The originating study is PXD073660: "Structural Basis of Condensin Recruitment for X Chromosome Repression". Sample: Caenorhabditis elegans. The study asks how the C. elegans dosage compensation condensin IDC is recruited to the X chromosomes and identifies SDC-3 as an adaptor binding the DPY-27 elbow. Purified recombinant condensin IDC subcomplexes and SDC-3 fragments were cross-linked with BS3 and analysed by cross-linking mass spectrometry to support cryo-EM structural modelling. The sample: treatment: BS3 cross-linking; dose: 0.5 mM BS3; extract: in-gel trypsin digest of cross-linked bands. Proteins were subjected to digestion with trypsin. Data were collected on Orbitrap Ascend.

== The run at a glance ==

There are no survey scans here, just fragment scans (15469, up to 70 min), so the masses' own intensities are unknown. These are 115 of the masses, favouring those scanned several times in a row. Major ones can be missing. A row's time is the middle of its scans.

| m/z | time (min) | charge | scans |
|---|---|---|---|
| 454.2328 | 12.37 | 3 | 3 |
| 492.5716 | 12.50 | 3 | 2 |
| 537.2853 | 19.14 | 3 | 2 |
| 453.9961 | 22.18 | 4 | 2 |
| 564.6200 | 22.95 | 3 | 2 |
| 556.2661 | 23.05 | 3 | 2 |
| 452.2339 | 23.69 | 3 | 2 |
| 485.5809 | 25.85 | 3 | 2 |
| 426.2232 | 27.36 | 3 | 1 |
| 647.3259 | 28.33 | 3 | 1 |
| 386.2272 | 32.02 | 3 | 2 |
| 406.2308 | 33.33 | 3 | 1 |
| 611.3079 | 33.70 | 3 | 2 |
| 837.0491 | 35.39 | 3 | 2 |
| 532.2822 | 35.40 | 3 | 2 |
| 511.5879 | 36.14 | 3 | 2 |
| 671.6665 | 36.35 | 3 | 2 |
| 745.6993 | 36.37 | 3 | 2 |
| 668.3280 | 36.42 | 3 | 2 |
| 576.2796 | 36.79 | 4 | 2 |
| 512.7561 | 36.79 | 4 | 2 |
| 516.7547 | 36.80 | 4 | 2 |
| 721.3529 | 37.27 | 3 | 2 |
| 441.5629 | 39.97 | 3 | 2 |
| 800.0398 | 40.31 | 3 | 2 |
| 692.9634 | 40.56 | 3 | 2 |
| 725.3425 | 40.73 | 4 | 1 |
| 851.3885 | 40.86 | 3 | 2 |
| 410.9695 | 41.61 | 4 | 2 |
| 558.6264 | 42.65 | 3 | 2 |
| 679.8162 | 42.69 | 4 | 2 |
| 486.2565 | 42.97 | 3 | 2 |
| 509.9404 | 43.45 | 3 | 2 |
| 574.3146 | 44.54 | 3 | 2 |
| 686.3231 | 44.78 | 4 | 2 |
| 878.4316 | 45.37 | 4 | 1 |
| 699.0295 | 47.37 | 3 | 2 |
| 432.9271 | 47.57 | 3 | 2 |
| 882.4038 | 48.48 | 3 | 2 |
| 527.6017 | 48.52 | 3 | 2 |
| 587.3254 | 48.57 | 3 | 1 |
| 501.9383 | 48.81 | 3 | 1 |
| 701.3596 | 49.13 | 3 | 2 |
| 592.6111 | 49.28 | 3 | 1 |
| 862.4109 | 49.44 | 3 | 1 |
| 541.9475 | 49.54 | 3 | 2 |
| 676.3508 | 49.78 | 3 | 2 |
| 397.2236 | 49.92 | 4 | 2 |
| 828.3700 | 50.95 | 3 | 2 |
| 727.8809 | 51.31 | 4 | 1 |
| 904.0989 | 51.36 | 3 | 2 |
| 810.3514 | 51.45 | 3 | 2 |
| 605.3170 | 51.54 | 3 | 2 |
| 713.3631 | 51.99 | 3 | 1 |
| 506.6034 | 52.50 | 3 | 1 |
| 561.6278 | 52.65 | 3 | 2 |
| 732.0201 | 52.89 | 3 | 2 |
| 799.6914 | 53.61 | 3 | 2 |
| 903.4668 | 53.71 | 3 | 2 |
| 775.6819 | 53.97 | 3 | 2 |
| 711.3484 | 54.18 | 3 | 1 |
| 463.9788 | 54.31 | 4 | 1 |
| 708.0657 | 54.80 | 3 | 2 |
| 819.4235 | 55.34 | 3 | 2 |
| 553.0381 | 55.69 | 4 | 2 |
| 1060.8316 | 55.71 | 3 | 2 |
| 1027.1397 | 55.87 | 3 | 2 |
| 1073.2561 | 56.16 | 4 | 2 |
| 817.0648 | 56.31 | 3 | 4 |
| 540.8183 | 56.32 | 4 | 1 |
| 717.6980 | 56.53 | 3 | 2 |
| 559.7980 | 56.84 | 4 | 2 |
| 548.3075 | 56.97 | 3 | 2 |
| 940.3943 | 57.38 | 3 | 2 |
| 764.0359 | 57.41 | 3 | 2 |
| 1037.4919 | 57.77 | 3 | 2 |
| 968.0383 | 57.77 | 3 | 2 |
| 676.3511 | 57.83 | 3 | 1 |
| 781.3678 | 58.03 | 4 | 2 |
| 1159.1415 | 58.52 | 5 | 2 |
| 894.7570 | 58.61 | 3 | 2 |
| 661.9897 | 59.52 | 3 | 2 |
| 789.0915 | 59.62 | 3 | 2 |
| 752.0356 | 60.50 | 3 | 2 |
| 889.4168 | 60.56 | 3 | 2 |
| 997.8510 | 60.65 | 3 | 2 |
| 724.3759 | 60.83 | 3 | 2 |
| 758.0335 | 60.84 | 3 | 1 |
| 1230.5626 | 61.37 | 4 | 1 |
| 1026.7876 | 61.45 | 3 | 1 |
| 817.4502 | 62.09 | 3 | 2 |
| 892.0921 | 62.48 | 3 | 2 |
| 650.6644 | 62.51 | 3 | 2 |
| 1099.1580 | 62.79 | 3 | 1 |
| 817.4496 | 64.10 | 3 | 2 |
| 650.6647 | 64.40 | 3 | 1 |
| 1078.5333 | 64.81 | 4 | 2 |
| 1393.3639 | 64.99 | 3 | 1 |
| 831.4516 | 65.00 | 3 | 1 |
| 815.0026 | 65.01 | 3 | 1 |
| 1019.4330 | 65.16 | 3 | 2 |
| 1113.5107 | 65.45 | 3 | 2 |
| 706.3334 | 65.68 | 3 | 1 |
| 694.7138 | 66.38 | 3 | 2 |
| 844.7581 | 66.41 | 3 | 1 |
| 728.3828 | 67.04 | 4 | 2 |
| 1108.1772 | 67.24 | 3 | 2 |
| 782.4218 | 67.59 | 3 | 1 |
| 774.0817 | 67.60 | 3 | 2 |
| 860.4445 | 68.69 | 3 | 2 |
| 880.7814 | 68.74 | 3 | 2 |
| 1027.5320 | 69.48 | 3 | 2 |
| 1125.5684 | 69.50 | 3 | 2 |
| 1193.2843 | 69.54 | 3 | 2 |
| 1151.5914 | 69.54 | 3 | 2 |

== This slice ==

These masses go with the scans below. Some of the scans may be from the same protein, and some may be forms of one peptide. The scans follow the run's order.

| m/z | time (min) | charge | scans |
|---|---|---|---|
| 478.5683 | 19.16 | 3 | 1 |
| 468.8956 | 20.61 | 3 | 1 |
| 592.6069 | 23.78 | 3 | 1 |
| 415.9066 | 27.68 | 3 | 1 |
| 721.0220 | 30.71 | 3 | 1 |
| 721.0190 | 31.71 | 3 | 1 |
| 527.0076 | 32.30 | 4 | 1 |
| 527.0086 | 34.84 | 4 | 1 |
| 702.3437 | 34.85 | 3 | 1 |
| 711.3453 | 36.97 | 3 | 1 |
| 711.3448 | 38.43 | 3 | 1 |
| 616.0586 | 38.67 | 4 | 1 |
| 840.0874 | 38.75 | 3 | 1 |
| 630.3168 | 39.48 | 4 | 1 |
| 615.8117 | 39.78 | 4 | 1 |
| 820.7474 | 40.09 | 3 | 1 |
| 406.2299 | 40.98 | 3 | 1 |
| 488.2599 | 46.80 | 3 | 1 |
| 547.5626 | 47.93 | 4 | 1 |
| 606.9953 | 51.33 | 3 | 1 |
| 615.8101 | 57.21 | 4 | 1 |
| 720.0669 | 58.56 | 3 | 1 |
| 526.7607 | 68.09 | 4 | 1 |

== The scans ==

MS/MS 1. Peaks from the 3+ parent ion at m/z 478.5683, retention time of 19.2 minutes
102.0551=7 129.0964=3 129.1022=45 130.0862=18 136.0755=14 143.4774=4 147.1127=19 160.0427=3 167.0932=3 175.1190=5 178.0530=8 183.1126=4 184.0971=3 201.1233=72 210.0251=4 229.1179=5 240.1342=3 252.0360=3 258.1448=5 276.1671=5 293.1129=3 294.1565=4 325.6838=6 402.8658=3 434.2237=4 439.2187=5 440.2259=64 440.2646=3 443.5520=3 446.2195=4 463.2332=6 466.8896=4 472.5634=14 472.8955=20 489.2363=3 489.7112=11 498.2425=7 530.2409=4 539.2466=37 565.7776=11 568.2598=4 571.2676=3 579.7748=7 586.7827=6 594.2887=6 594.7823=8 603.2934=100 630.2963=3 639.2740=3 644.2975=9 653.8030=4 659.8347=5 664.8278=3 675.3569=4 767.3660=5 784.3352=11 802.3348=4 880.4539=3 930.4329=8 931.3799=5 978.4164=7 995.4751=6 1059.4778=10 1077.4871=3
Match: DLKVH[+57.0215]SEEYEK - very likely
Annotated peaks:
imm(E) 102.0551
y1-H2O 129.1022
y1-NH3 130.0862
imm(Y) 136.0755
y1 147.1127
a2 201.1233
b2 229.1179
y2-H2O 258.1448
int. EY 293.1129
int. VH[+57.0215] 294.1565
b5^2 325.6838
y3 439.2187
y10^3 440.2259
parent-H2O^3 472.5634
parent-NH3^3 472.8955
b8-H2O^2 489.2363
y7^2 489.7112
b8^2 498.2425
y8-H2O^2 530.2409
y8^2 539.2466
y4 568.2598
b9^2 579.7748
y9-H2O^2 594.2887
y9-NH3^2 594.7823
y9^2 603.2934
b10^2 644.2975
y10^2 659.8347
y6 784.3352
y7 978.4164
b8 995.4751
y8-H2O 1059.4778
y8 1077.4871

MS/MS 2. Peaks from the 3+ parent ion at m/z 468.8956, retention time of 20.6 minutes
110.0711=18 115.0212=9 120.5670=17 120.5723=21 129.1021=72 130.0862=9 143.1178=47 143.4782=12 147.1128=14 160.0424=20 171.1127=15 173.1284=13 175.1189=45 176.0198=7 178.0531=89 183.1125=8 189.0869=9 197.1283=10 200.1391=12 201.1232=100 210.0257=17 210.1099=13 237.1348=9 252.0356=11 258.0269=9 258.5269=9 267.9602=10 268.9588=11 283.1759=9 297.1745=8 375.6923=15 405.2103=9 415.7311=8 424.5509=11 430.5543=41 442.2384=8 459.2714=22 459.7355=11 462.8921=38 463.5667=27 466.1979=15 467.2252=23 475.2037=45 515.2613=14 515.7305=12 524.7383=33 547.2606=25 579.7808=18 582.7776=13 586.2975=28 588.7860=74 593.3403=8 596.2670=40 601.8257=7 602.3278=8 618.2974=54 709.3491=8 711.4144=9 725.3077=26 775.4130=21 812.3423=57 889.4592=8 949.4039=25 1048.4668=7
Match: unidentified

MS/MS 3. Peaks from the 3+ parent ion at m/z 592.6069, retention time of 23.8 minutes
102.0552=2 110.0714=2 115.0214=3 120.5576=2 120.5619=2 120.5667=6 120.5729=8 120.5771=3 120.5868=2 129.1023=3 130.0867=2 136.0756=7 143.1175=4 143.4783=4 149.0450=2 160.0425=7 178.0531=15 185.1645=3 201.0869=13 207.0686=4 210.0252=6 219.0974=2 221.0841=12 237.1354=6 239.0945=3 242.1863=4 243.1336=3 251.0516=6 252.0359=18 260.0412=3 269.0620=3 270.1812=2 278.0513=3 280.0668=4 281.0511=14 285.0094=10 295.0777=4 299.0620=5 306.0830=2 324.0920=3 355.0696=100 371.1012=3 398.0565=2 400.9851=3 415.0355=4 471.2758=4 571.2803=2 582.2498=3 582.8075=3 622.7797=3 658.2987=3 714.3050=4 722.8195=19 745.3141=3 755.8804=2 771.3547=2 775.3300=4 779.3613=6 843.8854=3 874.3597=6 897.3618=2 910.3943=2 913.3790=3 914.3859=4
Match: VHSEEYEKNQAEIEA - near certain
Annotated peaks:
imm(E) 102.0552
imm(H) 110.0714
imm(Y) 136.0756
y2-H2O 201.0869
y2 219.0974
b2 237.1354
b5 582.2498
b10^2 622.7797
b11^2 658.2987
b12-NH3^2 714.3050
b12^2 722.8195
b6 745.3141
b13^2 779.3613
b14^2 843.8854
b7 874.3597

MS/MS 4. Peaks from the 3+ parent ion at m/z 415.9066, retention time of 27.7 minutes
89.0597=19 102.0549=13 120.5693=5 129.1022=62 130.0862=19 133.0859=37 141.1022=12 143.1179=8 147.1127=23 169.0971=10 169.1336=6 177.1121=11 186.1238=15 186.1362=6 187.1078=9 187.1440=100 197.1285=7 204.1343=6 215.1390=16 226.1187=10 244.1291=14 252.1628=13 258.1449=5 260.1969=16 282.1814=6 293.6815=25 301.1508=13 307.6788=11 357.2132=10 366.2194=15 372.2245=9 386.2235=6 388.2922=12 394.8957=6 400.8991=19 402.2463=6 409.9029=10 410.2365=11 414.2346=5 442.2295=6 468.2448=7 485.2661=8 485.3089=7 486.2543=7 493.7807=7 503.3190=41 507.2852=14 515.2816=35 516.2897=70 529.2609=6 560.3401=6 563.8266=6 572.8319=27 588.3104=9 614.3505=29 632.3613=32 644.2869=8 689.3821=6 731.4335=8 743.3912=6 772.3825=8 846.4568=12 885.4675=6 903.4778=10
Match: TLKD[+57.0215]VEDKIK - toss-up / TLK[+57.0215]DVEDKIK - long shot
Annotated peaks (top candidate):
imm(E) 102.0549
y1-H2O 129.1022
y1-NH3 130.0862
y1 147.1127
y3-NH3^2 186.1362
a2 187.1440
b2-H2O 197.1285
b2 215.1390
int. DK 244.1291
y4^2 252.1628
b4^2 258.1449
y2 260.1969
int. KD[+57.0215] 301.1508
b5^2 307.6788
y6-H2O^2 357.2132
y6^2 366.2194
y3 388.2922
parent-H2O^3 409.9029
parent-H2O^3+i 410.2365
int. LKD[+57.0215] 414.2346
y4-H2O 485.3089
int. EDKI 486.2543
y4 503.3190
y8-H2O^2 507.2852
b4 515.2816
y8^2 516.2897
int. KD[+57.0215]VE 529.2609
y9-H2O^2 563.8266
y9^2 572.8319
b5 614.3505
y5 632.3613
y6 731.4335
b6 743.3912
y7-H2O 885.4675
y7 903.4778

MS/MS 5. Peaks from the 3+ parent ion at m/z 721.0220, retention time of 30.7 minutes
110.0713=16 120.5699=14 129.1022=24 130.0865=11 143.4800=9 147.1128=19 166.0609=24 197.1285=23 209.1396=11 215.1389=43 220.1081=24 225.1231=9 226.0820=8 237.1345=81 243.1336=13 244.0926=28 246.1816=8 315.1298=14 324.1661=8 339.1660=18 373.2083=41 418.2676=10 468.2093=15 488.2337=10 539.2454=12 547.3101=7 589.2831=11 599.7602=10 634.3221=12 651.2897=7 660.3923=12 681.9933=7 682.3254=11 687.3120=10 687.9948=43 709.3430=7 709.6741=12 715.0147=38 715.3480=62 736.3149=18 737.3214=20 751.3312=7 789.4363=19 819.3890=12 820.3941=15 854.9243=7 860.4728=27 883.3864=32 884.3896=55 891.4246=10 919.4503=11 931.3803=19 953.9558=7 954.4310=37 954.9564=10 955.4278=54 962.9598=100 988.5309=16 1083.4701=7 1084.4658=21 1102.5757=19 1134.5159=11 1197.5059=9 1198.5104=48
Match: VHSEEYE[+57.0215]KNQAEIEATVK - long shot / VHSEE[+57.0215]YEKNQAEIEATVK - long shot / VHSEEYEK[+57.0215]NQAEIEATVK - long shot
Annotated peaks (top candidate):
imm(H) 110.0713
y1-H2O 129.1022
y1-NH3 130.0865
y1 147.1128
a2 209.1396
int. EI-CO 215.1389
int. EI-H2O 225.1231
b2 237.1345
int. EI 243.1336
y2 246.1816
b3 324.1661
y4 418.2676
y5 547.3101
b10^2 651.2897
y6 660.3923
y17^3 687.9948
parent-H2O^3 715.0147
parent-NH3^3 715.3480
b12^2 751.3312
y7 789.4363
y14^2 854.9243
y8 860.4728
y15^2 919.4503
b7 931.3803
y16-H2O^2 953.9558
y16^2 962.9598
y9 988.5309
y10 1102.5757

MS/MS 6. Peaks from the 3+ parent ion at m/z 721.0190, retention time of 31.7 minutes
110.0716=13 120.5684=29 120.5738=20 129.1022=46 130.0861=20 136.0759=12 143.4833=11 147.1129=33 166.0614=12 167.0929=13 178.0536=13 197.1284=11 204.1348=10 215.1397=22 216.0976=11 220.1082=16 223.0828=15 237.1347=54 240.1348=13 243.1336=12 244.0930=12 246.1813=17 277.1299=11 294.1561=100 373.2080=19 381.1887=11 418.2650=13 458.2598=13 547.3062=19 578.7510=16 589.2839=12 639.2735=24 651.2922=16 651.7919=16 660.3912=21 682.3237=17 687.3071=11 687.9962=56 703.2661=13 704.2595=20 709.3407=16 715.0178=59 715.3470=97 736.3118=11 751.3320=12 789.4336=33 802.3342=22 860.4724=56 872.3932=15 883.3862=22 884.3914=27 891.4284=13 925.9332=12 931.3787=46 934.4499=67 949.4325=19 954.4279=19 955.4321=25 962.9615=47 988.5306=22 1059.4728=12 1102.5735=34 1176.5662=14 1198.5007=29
Match: VH[+57.0215]SEEYEKNQAEIEATVK - toss-up / [+57.0215]-VHSEEYEKNQAEIEATVK - long shot
Annotated peaks (top candidate):
imm(H) 110.0716
y1-H2O 129.1022
y1-NH3 130.0861
imm(Y) 136.0759
y1 147.1129
int. EI-CO 215.1397
int. EI 243.1336
y2 246.1813
b2 294.1561
b3 381.1887
y4 418.2650
y5 547.3062
b9-NH3^2 578.7510
b5 639.2735
b10^2 651.2922
b10^2+i 651.7919
y6 660.3912
y17^3 687.9962
parent-H2O^3 715.0178
parent-NH3^3 715.3470
b12^2 751.3320
y7 789.4336
b6 802.3342
y8 860.4724
b14^2 872.3932
y16-NH3^2 925.9332
b7 931.3787
y16^2 934.4499
b16-H2O^2 949.4325
y9 988.5306
b8 1059.4728
y10 1102.5735

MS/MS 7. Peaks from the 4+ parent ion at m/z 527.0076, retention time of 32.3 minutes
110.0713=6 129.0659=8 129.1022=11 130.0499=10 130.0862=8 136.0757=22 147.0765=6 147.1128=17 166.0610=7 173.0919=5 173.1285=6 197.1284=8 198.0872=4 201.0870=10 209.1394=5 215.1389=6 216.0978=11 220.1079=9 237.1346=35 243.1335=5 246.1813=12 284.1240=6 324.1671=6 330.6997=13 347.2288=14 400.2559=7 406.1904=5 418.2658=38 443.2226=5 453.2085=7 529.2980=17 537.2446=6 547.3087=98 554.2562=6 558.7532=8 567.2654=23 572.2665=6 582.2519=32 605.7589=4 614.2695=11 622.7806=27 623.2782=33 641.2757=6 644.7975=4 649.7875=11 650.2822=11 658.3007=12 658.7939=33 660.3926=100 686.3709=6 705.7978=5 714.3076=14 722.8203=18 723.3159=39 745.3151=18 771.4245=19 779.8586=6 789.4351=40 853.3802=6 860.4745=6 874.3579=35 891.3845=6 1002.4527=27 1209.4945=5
Match: VHSEEYEKNQAEIEATVK at M+1 - toss-up / VHSEEYEKNQ[+0.9840]AEIEATVK - long shot / VHSEEYEKN[+0.9840]QAEIEATVK - long shot
Annotated peaks (top candidate):
imm(H) 110.0713
y1-H2O 129.1022
y1-NH3 130.0862
imm(Y) 136.0757
y1 147.1128
int. AT 173.0919
int. AE 201.0870
a2 209.1394
int. EI-CO 215.1389
b2 237.1346
int. EI 243.1335
y2 246.1813
b3 324.1671
y6^2 330.6997
y3 347.2288
y4-H2O 400.2559
y4 418.2658
b4 453.2085
y5-H2O 529.2980
y5 547.3087
a5 554.2562
b9^2 558.7532
b5 582.2519
b10-NH3^2 614.2695
b10^2 622.7806
b10^2+i 623.2782
b11-NH3^2 649.7875
b11^2 658.3007
y6 660.3926
b12-NH3^2 714.3076
b12^2 722.8203
b12^2+i 723.3159
b6 745.3151
y7-H2O 771.4245
y7 789.4351
y8 860.4745
b7 874.3579
b8 1002.4527

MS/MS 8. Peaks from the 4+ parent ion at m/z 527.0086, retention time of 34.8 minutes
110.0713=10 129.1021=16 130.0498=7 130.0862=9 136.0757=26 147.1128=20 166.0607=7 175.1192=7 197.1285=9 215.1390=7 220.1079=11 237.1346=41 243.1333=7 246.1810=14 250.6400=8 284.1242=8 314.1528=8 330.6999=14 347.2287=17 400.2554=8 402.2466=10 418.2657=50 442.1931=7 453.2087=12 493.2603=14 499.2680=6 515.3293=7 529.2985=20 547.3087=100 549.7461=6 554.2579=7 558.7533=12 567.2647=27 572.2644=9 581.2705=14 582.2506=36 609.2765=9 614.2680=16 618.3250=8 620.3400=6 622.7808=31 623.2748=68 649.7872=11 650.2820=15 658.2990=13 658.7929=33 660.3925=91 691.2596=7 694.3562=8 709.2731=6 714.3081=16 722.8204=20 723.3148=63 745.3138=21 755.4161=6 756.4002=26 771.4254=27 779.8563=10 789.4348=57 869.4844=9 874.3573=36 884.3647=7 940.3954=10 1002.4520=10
Match: VHSEEYEKNQAEIEATVK at M+1 - likely / VHSEEYEKNQ[+0.9840]AEIEATVK - long shot
Annotated peaks (top candidate):
imm(H) 110.0713
y1-H2O 129.1021
y1-NH3 130.0862
imm(Y) 136.0757
y1 147.1128
int. EI-CO 215.1390
b2 237.1346
int. EI 243.1333
y2 246.1810
y6^2 330.6999
y3 347.2287
y4-H2O 400.2554
y4 418.2657
b4 453.2087
y5-H2O 529.2985
y5 547.3087
b9-H2O^2 549.7461
a5 554.2579
b9^2 558.7533
b5 582.2506
b10-NH3^2 614.2680
b10^2 622.7808
b11-NH3^2 649.7872
b11^2 658.2990
y6 660.3925
b12-NH3^2 714.3081
b12^2 722.8204
b6 745.3138
y7-H2O 771.4254
y7 789.4348
b7 874.3573
b8 1002.4520

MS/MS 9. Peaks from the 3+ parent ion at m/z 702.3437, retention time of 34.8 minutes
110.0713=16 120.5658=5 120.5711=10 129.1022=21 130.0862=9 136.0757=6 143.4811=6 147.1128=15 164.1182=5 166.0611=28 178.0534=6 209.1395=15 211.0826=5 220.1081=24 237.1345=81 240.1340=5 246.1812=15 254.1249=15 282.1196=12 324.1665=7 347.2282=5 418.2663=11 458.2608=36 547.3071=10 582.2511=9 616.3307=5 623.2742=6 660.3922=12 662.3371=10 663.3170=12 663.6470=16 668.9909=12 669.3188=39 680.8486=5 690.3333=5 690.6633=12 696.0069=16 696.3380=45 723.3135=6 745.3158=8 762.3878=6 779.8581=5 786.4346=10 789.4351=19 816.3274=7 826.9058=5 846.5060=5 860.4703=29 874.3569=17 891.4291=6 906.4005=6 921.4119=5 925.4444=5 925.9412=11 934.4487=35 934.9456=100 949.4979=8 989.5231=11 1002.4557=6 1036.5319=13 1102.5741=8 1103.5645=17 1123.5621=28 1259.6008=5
Relative to scan 3, this peptide measures about 329.21 Da heavier. Shared peaks include that scan's b2, b5, b6 and b7.
Match: VHSEEYEKNQ[+0.9840]AEIEATVK - likely / VHSEEYEKN[+0.9840]QAEIEATVK - long shot
Annotated peaks (top candidate):
imm(H) 110.0713
y1-H2O 129.1022
y1-NH3 130.0862
imm(Y) 136.0757
y1 147.1128
a2 209.1395
b2 237.1345
y2 246.1812
b3 324.1665
y3 347.2282
y4 418.2663
y5 547.3071
b5 582.2511
y11^2 616.3307
b10^2 623.2742
y6 660.3922
y17^3 669.3188
y12^2 680.8486
parent-H2O^3 696.3380
b12^2 723.3135
b6 745.3158
y13^2 762.3878
b13^2 779.8581
y7 789.4351
y14^2 826.9058
y8 860.4703
b7 874.3569
y15^2 891.4291
b16-H2O^2 921.4119
y16-H2O^2 925.9412
y16^2 934.9456
y9 989.5231
b8 1002.4557
y10 1103.5645

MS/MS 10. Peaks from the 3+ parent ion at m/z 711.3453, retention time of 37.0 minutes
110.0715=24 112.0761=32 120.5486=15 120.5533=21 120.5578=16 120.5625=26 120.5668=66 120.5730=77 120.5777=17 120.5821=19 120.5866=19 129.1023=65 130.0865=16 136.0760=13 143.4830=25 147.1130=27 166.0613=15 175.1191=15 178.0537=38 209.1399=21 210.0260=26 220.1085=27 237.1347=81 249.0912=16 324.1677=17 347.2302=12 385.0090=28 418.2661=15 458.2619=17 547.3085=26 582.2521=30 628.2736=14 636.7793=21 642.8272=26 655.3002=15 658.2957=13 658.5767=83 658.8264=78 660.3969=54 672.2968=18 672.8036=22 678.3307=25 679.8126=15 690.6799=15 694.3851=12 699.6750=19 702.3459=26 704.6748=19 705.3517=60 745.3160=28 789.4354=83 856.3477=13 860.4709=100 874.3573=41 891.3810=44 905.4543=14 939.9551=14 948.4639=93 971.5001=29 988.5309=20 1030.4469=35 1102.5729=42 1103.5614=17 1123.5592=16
Compared with scan 3, the neutral mass is about 356.22 Da heavier. The peaks in common include that scan's b2, b5, b6 and b7.
Match: VHSEEYEK[+27.9949]NQAEIEATVK - very likely
Annotated peaks:
imm(H) 110.0715
y1-H2O 129.1023
y1-NH3 130.0865
imm(Y) 136.0760
y1 147.1130
a2 209.1399
b2 237.1347
b3 324.1677
y3 347.2302
y4 418.2661
y5 547.3085
b5 582.2521
b10^2 636.7793
y6 660.3969
b11^2 672.2968
b11^2+i 672.8036
b6 745.3160
y7 789.4354
b7-H2O 856.3477
y8 860.4709
b7 874.3573
y9-NH3 971.5001
y9 988.5309
b8 1030.4469
y10 1102.5729

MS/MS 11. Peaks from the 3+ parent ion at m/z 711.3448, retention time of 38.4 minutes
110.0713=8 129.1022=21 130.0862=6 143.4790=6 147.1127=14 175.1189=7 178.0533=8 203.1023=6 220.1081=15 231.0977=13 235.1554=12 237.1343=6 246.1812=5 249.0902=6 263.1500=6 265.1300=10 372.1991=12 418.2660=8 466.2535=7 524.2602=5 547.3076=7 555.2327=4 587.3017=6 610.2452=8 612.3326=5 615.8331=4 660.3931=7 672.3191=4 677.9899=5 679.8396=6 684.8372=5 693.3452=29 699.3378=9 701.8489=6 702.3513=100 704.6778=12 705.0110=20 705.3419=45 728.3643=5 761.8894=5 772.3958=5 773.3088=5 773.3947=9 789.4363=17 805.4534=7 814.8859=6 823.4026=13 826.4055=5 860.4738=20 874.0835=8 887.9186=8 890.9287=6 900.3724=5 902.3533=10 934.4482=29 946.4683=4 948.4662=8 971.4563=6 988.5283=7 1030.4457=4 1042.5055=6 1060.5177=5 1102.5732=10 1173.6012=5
Same precursor as scan 10. A modification may sit on another residue here, which would move the fragments between the two sites. Recurring here: scan 10's y1, y4, y5, y6, y7, y8, y9 and y10.
Match: [+27.9949]-VHSEEYEKNQAEIEATVK - toss-up / VHS[+27.9949]EEYEKNQAEIEATVK - long shot
Annotated peaks (top candidate):
imm(H) 110.0713
y1-H2O 129.1022
y1-NH3 130.0862
y1 147.1127
a2 237.1343
y2 246.1812
b2 265.1300
y4 418.2660
y5 547.3076
b5 610.2452
y11^2 615.8331
y6 660.3931
parent-H2O^3 705.3419
y13^2 761.8894
b6 773.3088
y7 789.4363
y14^2 826.4055
y8 860.4738
y15^2 890.9287
b7 902.3533
y16^2 934.4482
y9 988.5283
b8 1030.4457
y10 1102.5732

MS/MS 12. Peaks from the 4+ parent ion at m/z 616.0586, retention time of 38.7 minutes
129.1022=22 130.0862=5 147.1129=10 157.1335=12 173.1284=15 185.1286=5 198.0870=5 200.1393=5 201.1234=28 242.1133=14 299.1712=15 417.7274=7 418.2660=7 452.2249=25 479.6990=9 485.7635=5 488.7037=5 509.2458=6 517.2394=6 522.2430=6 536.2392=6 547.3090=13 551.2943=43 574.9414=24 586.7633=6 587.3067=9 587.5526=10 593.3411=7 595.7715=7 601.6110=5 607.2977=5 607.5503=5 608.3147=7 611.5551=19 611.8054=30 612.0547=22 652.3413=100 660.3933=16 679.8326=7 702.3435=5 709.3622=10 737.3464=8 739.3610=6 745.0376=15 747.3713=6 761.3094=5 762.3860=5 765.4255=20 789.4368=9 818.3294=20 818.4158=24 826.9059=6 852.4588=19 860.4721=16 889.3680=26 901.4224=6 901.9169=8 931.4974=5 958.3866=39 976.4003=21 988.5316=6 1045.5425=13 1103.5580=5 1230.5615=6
Against scan 10, the neutral mass is about 329.19 Da heavier. Shared peaks include that scan's y1, y4, y5, y6, y7, y8 and y9.
Match: DLKVHSEEYEKN[+0.9840]QAEIEATVK - very likely
Annotated peaks:
y1-H2O 129.1022
y1-NH3 130.0862
y1 147.1129
a2 201.1234
y4 418.2660
y9-H2O^2 485.7635
int. YEKN[+0.9840] 536.2392
y5 547.3090
b5 593.3411
parent-H2O^4 611.5551
parent-NH3^4 611.8054
parent-NH3^4+i 612.0547
y6 660.3933
b11^2 679.8326
y18^3 702.3435
b12^2 737.3464
y19^3 745.0376
y13^2 762.3860
y7 789.4368
y14^2 826.9059
y8 860.4721
b15^2 901.4224
b15^2+i 901.9169
y9 988.5316
y10 1103.5580
b10 1230.5615

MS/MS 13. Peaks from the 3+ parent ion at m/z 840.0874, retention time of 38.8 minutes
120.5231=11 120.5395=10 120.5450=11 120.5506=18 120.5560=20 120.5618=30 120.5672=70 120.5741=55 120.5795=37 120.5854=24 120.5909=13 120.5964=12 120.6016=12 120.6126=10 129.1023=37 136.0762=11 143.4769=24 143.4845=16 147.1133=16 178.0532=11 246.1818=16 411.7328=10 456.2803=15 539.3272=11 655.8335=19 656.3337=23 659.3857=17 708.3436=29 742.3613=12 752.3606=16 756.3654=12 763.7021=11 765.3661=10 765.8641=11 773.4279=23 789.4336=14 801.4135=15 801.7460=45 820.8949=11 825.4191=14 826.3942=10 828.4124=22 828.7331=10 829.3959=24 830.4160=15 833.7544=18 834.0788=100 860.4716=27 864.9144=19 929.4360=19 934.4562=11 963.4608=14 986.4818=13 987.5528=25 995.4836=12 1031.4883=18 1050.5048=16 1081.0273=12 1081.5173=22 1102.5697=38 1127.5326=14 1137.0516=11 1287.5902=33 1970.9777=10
Match: DLKVHSEEYEK[+58.0055]NQAEIEATVK - long shot
Annotated peaks:
y1-H2O 129.1023
imm(Y) 136.0762
y1 147.1133
y2 246.1818
b4 456.2803
b12^2 765.8641
y7 789.4336
y20^3 801.7460
b13-H2O^2 820.8949
parent-H2O^3 834.0788
y8 860.4716
y16^2 963.4608
b16^2 986.4818
y18^2 1081.5173
y10 1102.5697
b19^2 1137.0516

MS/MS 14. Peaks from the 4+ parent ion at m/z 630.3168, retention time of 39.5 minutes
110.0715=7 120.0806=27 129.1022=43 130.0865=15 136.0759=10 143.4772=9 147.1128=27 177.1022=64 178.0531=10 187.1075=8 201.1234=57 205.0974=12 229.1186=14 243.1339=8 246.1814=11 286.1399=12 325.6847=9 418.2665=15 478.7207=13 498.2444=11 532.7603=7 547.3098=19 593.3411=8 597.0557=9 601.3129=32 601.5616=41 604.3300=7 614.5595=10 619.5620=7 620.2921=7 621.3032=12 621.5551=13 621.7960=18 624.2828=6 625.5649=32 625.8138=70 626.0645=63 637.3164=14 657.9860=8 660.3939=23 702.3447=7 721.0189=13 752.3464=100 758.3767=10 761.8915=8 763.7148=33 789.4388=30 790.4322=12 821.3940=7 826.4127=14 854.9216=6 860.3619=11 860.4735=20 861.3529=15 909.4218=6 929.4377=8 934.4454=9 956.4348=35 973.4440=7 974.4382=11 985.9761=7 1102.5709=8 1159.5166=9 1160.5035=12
Match: DLK[+58.0055]VHSEEYEKNQAEIEATVK - long shot
Annotated peaks:
imm(H) 110.0715
y1-H2O 129.1022
y1-NH3 130.0865
imm(Y) 136.0759
y1 147.1128
a2 201.1234
b2 229.1186
y2 246.1814
y4 418.2665
y5 547.3098
y20^4 601.5616
b15^3 620.2921
parent-H2O^4 625.8138
parent-H2O^4+i 626.0645
b16^3 657.9860
y6 660.3939
y13^2 761.8915
y7 789.4388
y14^2 826.4127
y8 860.4735
y16^2 934.4454
y10 1102.5709

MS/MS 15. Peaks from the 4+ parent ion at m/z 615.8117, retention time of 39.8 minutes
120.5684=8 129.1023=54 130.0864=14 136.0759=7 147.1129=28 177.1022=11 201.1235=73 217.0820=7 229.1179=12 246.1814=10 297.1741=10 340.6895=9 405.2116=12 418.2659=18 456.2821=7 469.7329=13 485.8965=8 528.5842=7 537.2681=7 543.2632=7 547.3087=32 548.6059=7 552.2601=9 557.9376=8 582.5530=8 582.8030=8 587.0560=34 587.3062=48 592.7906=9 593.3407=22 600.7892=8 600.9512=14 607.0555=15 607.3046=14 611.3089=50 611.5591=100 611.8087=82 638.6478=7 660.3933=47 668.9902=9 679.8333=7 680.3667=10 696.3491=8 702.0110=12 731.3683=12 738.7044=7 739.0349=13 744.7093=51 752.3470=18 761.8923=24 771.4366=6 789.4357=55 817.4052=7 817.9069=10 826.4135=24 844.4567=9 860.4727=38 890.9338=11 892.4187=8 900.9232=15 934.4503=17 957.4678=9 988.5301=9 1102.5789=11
Relative to scan 12, this peptide measures about 0.99 Da lighter. Shared peaks include that scan's b11^2, y1, y4, y5, y6, y7, y8 and y9. Moved by the same mass, divided by the ion's charge: scan 12's b15^2 to 900.9232, y10 to 1102.5789, y13^2 to 761.8923, y14^2 to 826.4135, y18^3 to 702.0110.
Match: DLKVHSEEYEKNQAEIEATVK - near certain
Annotated peaks:
y1-H2O 129.1023
y1-NH3 130.0864
imm(Y) 136.0759
y1 147.1129
a2 201.1235
int. SE 217.0820
b2 229.1179
y2 246.1814
b5^2 297.1741
b6^2 340.6895
b7^2 405.2116
y4 418.2659
b4 456.2821
b8^2 469.7329
y5 547.3087
b14^3 557.9376
y20^4 587.0560
y20^4+i 587.3062
b5 593.3407
b15^3 600.9512
parent-H2O^4 611.3089
parent-NH3^4 611.5591
parent-NH3^4+i 611.8087
b16^3 638.6478
y6 660.3933
y17^3 668.9902
b11^2 679.8333
b6 680.3667
y18^3 702.0110
y19^3 744.7093
y13^2 761.8923
y7 789.4357
y14-H2O^2 817.4052
y14-NH3^2 817.9069
y14^2 826.4135
y8 860.4727
y15^2 890.9338
b15-NH3^2 892.4187
b15^2 900.9232
y16^2 934.4503
b16^2 957.4678
y9 988.5301
y10 1102.5789

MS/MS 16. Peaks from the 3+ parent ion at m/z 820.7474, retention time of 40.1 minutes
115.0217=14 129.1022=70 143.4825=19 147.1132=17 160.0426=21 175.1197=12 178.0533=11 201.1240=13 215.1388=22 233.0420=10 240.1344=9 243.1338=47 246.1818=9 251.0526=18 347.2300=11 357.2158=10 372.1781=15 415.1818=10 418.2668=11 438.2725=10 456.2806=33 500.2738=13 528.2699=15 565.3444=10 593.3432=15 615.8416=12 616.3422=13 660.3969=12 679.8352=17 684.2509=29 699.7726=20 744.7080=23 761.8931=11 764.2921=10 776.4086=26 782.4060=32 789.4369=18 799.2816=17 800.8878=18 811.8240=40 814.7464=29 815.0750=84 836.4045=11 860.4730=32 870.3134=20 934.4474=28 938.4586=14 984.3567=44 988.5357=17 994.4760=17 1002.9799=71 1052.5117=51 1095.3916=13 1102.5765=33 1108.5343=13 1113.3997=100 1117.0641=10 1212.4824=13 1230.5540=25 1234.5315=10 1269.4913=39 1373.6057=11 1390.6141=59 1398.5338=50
The same neutral mass as scan 15, at another charge and at about the same time. Recurring here: that scan's y6, y7, y8, y9, y10, y13^2, y16^2 and y19^3.
Match: DLKVHSEEYEKNQAEIEATVK - near certain
Annotated peaks:
y1-H2O 129.1022
y1 147.1132
a2 201.1240
int. EI-CO 215.1388
int. EI 243.1338
y2 246.1818
y3 347.2300
b3 357.2158
int. EIE 372.1781
y4 418.2668
b4-H2O 438.2725
b4 456.2806
a5 565.3444
b5 593.3432
y11^2 615.8416
y11^2+i 616.3422
y6 660.3969
b11^2 679.8352
y19^3 744.7080
y13^2 761.8931
y20^3 782.4060
y7 789.4369
b13^2 800.8878
parent-H2O^3 814.7464
parent-NH3^3 815.0750
b14^2 836.4045
y8 860.4730
y16^2 934.4474
b8 938.4586
y9 988.5357
y17-NH3^2 994.4760
y17^2 1002.9799
y18^2 1052.5117
y10 1102.5765
b10 1230.5540

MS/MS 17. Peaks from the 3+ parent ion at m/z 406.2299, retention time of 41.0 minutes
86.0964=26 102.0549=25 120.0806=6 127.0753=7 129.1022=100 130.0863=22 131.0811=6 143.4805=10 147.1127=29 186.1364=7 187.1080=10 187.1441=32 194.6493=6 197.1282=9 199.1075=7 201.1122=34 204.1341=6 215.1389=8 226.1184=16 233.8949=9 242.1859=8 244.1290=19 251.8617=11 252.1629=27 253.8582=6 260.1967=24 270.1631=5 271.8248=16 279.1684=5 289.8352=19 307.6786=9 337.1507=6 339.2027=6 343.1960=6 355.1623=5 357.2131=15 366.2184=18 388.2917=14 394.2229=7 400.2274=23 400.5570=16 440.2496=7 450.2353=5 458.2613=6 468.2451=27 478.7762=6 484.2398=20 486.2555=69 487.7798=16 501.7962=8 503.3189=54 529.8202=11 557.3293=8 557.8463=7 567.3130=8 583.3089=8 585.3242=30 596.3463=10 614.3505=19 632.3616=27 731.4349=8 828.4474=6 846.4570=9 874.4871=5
Match: [+27.9949]-TLKDVEDKIK - very likely
Annotated peaks:
imm(L/I) 86.0964
a1 102.0549
y1-H2O 129.1022
y1-NH3 130.0863
y1 147.1127
y3-NH3^2 186.1364
y3^2 194.6493
a2 215.1389
y2-H2O 242.1859
int. KD 244.1290
y4^2 252.1629
y2 260.1967
y5-H2O^2 307.6786
int. KDV 343.1960
y6-H2O^2 357.2131
y6^2 366.2184
y3 388.2917
parent-H2O^3 400.2274
parent-NH3^3 400.5570
a4 458.2613
b4-H2O 468.2451
y8-H2O^2 478.7762
b4 486.2555
y8^2 487.7798
y4 503.3189
a5 557.3293
b5-H2O 567.3130
b5 585.3242
y5-H2O 614.3505
y5 632.3616
y6 731.4349
y7-H2O 828.4474
y7 846.4570

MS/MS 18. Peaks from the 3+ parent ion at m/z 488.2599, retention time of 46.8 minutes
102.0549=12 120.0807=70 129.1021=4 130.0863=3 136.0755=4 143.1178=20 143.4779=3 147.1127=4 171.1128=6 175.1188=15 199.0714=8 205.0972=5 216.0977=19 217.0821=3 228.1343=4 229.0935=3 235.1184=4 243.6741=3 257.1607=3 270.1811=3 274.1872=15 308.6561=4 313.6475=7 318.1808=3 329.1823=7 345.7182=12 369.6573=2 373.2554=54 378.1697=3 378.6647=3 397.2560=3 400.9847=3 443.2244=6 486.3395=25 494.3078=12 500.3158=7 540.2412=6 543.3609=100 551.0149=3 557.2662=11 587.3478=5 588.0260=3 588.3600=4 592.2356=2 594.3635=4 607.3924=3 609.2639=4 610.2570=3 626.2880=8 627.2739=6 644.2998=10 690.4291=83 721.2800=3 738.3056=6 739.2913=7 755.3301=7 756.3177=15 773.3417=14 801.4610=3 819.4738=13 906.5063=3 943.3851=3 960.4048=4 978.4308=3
Match: TNINNSEFGIVVR - near certain
Annotated peaks:
imm(E) 102.0549
imm(F) 120.0807
int. GI-CO 143.1178
int. GI 171.1128
y1 175.1188
b2-NH3 199.0714
int. FG 205.0972
b2 216.0977
int. SE 217.0821
int. NI 228.1343
int. NN 229.0935
y4^2 243.6741
y2-NH3 257.1607
int. GIV 270.1811
y2 274.1872
int. FGI 318.1808
b3 329.1823
y6^2 345.7182
y3 373.2554
b4 443.2244
y4 486.3395
b5-NH3 540.2412
y5 543.3609
b5 557.2662
b6-H2O 626.2880
b6-NH3 627.2739
b6 644.2998
y6 690.4291
b7-H2O 755.3301
b7-NH3 756.3177
b7 773.3417
y7-H2O 801.4610
y7 819.4738
y8 906.5063
b9-NH3 960.4048

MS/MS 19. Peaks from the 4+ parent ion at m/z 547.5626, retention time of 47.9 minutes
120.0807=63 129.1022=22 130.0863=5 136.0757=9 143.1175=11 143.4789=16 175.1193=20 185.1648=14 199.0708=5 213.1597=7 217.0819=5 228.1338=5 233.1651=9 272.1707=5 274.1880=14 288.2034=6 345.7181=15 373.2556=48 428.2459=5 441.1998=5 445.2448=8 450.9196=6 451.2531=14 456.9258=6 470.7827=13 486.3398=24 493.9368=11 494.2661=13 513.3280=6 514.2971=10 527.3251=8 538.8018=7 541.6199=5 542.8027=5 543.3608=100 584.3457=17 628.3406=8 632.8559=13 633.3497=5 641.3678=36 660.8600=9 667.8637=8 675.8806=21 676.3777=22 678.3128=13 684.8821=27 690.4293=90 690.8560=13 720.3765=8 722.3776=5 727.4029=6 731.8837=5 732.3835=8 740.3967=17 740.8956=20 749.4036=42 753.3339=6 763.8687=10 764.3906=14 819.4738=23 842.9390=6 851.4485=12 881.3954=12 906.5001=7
Compared with scan 18, this peptide measures about 724.46 Da heavier. Shared peaks include that scan's y2, y3, y4, y5, y6, y6^2, y7 and y8.
Match: KLAQVK[+57.0215]TNINNSEFGIVVR - toss-up / [+57.0215]-KLAQVKTNINNSEFGIVVR - long shot
Annotated peaks (top candidate):
imm(F) 120.0807
y1 175.1193
int. IV-CO 185.1648
int. SE-H2O 199.0708
int. IV 213.1597
int. SE 217.0819
int. QV 228.1338
y2 274.1880
y6^2 345.7181
y3 373.2556
y8-NH3^2 445.2448
b12^3 456.9258
b8^2 470.7827
y4 486.3398
int. QVK[+57.0215]T 514.2971
b9^2 527.3251
y5 543.3608
b10^2 584.3457
b11-NH3^2 632.8559
b11^2 641.3678
b12-H2O^2 675.8806
b12-H2O^2+i 676.3777
b12^2 684.8821
y6 690.4293
y13^2 731.8837
y13^2+i 732.3835
b13-H2O^2 740.3967
b13-NH3^2 740.8956
b13^2 749.4036
y7 819.4738
b15-NH3^2 842.9390
b15^2 851.4485
y8 906.5001

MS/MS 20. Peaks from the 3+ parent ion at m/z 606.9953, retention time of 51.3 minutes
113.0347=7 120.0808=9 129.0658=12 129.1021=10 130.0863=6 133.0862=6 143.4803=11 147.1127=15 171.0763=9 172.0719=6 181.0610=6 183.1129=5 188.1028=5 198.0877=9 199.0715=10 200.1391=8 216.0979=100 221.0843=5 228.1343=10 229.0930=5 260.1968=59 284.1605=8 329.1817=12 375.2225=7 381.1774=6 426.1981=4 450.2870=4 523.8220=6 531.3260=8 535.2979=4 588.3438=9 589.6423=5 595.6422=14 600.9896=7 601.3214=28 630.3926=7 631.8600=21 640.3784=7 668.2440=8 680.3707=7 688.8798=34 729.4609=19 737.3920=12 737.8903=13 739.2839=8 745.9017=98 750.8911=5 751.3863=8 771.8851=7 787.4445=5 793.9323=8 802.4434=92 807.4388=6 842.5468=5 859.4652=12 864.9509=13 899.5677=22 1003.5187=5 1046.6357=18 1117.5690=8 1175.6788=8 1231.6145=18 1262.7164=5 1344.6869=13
Compared with scan 18, this peptide measures about 356.21 Da heavier. The peaks in common include that scan's b2 and b3. Moved by the same mass: scan 18's y1 to 531.3260 (y4 here), y2 to 630.3926 (y5 here), y3 to 729.4609 (y6 here), y4 to 842.5468 (y7 here), y5 to 899.5677 (y8 here).
Match: TNINNSEFGIVVRDLK - near certain
Annotated peaks:
imm(F) 120.0808
y1-H2O 129.1021
y1-NH3 130.0863
y1 147.1127
a2 188.1028
b2-H2O 198.0877
b2-NH3 199.0715
int. NI-CO 200.1391
b2 216.0979
int. NI 228.1343
int. NN 229.0930
y2 260.1968
b3 329.1817
y3 375.2225
b4-NH3 426.1981
y8^2 450.2870
y9^2 523.8220
y4 531.3260
y14^3 535.2979
y10^2 588.3438
parent-H2O^3 600.9896
parent-NH3^3 601.3214
y5 630.3926
y11^2 631.8600
y12-NH3^2 680.3707
y12^2 688.8798
y6 729.4609
y13-NH3^2 737.3920
y13-NH3^2+i 737.8903
y13^2 745.9017
b14-NH3^2 771.8851
y14-NH3^2 793.9323
y14^2 802.4434
y7 842.5468
y15^2 859.4652
y8 899.5677
y9 1046.6357
y10 1175.6788
y11 1262.7164

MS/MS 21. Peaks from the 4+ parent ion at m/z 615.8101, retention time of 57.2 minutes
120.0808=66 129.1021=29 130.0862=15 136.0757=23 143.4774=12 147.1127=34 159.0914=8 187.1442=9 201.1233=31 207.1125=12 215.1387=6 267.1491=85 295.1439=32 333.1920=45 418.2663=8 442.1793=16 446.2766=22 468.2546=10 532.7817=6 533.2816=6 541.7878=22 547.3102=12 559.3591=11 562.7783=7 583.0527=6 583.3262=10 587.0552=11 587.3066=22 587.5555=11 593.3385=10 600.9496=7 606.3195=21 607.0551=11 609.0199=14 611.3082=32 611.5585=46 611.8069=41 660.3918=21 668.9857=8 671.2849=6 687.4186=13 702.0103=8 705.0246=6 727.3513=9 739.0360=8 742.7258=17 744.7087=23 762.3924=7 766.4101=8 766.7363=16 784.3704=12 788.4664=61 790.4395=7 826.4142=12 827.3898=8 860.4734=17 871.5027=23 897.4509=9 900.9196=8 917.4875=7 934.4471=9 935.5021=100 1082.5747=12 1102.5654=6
Same precursor as scan 15, but 17 min later. The peaks in common include scan 15's y8, y10, y14^2, y16^2, y17^3, y18^3, y19^3 and y20^4.
Match: DLKVHSEEYEKNQAEIEATVK - near certain
Annotated peaks:
y1-H2O 129.1021
y1-NH3 130.0862
imm(Y) 136.0757
y1 147.1127
a2 201.1233
y4 418.2663
y5 547.3102
y20^4 587.0552
y20^4+i 587.3066
y20^4+2i 587.5555
b5 593.3385
b15^3 600.9496
parent-H2O^4 611.3082
parent-NH3^4 611.5585
parent-NH3^4+i 611.8069
y6 660.3918
y17^3 668.9857
y18^3 702.0103
y19^3 744.7087
y14^2 826.4142
b14-H2O^2 827.3898
y8 860.4734
b15^2 900.9196
y16^2 934.4471
y10 1102.5654

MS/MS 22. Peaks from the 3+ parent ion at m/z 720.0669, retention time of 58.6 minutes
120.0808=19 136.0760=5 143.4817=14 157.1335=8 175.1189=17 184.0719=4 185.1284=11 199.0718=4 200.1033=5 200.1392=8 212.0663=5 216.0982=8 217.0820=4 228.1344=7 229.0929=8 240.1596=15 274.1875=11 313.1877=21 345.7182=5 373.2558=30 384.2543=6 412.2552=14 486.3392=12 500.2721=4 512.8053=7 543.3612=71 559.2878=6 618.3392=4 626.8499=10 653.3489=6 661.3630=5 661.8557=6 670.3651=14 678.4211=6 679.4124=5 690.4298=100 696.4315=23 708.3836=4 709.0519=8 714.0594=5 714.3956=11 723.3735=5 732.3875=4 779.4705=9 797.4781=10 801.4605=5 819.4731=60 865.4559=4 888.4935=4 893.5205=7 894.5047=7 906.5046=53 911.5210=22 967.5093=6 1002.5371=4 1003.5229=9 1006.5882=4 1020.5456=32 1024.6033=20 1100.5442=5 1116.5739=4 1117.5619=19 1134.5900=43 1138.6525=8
Relative to scan 18, this peptide measures about 695.42 Da heavier. Recurring here: that scan's y2, y3, y4, y5, y6, y6^2, y7 and y8. Moved by the same mass: scan 18's b2 to 911.5210 (b8 here), b3 to 1024.6033 (b9 here), b4 to 1138.6525 (b10 here).
Match: KLAQVK[+27.9949]TNINNSEFGIVVR - very likely
Annotated peaks:
imm(F) 120.0808
int. LA-CO 157.1335
y1 175.1189
int. LA 185.1284
int. SE-H2O 199.0718
int. AQ 200.1033
int. QV-CO 200.1392
int. TN 216.0982
int. SE 217.0820
int. QV 228.1344
int. NN 229.0929
y2 274.1875
int. LAQ 313.1877
y6^2 345.7182
y3 373.2558
int. LAQV 412.2552
y4 486.3392
b9^2 512.8053
y5 543.3612
y10-NH3^2 559.2878
b11-NH3^2 618.3392
b11^2 626.8499
b12-H2O^2 661.3630
b12-NH3^2 661.8557
b12^2 670.3651
b6-H2O 678.4211
b6-NH3 679.4124
y6 690.4298
b6 696.4315
parent-H2O^3 714.0594
parent-NH3^3 714.3956
y13-NH3^2 723.3735
b7-H2O 779.4705
b7 797.4781
y7-H2O 801.4605
y7 819.4731
y8-H2O 888.4935
b8-H2O 893.5205
b8-NH3 894.5047
y8 906.5046
b8 911.5210
y9-H2O 1002.5371
y9-NH3 1003.5229
y9 1020.5456
b9 1024.6033
y10-H2O 1116.5739
y10-NH3 1117.5619
y10 1134.5900
b10 1138.6525

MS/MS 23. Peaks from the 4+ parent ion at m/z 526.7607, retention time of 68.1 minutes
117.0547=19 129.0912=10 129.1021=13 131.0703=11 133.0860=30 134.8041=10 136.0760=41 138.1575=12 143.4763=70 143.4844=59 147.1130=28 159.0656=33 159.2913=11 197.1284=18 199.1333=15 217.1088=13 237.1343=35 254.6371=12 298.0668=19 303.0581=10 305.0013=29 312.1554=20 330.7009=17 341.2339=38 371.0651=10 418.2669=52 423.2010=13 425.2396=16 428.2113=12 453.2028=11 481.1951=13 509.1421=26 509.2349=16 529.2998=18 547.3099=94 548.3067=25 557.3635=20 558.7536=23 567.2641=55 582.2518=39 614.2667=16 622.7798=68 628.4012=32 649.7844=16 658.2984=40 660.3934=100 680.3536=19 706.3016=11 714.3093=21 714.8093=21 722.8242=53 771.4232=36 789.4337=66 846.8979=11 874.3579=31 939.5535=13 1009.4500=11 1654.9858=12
Compared with scan 10, the neutral mass is about 28.00 Da lighter. Shared peaks include scan 10's b2, b5, b7, y1, y4, y5, y6 and y7. Shifted by that mass, divided by the ion's charge: that scan's b10^2 to 622.7798, b11^2 to 658.2984.
Match: VHSEEYEKNQAEIEATVK - near certain
Annotated peaks:
y1-H2O 129.1021
imm(Y) 136.0760
y1 147.1130
b2 237.1343
y6^2 330.7009
y4 418.2669
b4 453.2028
y5-H2O 529.2998
y5 547.3099
b9^2 558.7536
b5 582.2518
b10-NH3^2 614.2667
b10^2 622.7798
b11-NH3^2 649.7844
b11^2 658.2984
y6 660.3934
y12^2 680.3536
b12-NH3^2 714.3093
b12-NH3^2+i 714.8093
b12^2 722.8242
y7-H2O 771.4232
y7 789.4337
b7 874.3579

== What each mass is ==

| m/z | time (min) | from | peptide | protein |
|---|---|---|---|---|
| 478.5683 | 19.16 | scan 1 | DLKVH[+57.0215]SEEYEK | mix-1 |
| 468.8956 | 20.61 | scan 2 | unassigned | - |
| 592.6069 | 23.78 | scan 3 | VHSEEYEKNQAEIEA | mix-1 |
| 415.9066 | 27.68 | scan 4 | TLKD[+57.0215]VEDKIK (only a guess) | mix-1, if the peptide is right |
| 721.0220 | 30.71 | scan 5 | VHSEEYE[+57.0215]KNQAEIEATVK (only a guess) | mix-1, if the peptide is right |
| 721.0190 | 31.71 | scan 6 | VH[+57.0215]SEEYEKNQAEIEATVK (uncertain) | mix-1, if the peptide is right |
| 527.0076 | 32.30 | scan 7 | VHSEEYEKNQAEIEATVK at M+1 (modification uncertain) | mix-1 |
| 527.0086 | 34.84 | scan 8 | VHSEEYEKNQAEIEATVK at M+1 (uncertain) | mix-1 |
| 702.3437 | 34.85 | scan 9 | VHSEEYEKNQ[+0.9840]AEIEATVK (site uncertain) | mix-1 |
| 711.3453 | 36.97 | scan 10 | VHSEEYEK[+27.9949]NQAEIEATVK | mix-1 |
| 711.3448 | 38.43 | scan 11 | [+27.9949]-VHSEEYEKNQAEIEATVK (site uncertain) | mix-1 |
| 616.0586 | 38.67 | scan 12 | DLKVHSEEYEKN[+0.9840]QAEIEATVK | mix-1 |
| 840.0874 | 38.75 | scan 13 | DLKVHSEEYEK[+58.0055]NQAEIEATVK (only a guess) | mix-1, if the peptide is right |
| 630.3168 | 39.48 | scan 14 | DLK[+58.0055]VHSEEYEKNQAEIEATVK (only a guess) | mix-1, if the peptide is right |
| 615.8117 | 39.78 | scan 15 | DLKVHSEEYEKNQAEIEATVK | mix-1 |
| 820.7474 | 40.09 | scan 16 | DLKVHSEEYEKNQAEIEATVK | mix-1 |
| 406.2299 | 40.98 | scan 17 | [+27.9949]-TLKDVEDKIK | mix-1 |
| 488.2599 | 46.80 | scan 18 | TNINNSEFGIVVR | mix-1 |
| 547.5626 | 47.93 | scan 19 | KLAQVK[+57.0215]TNINNSEFGIVVR (uncertain) | mix-1, if the peptide is right |
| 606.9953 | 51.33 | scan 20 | TNINNSEFGIVVRDLK | mix-1 |
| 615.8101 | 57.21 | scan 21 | DLKVHSEEYEKNQAEIEATVK | mix-1 |
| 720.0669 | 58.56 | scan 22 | KLAQVK[+27.9949]TNINNSEFGIVVR | mix-1 |
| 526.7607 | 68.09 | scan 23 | VHSEEYEKNQAEIEATVK | mix-1 |

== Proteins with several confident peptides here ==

- Scans 1, 3, 7, 8, 9, 10, 11, 12, 15, 16, 17, 18, 20, 21, 22 and 23: 8 peptides of Mitotic chromosome and X-chromosome-associated protein mix-1 (mix-1, Q09591). These scans cover residues 740-789 of its 1244 residues. Scans 4, 5, 6, 13, 14 and 19 may belong here too.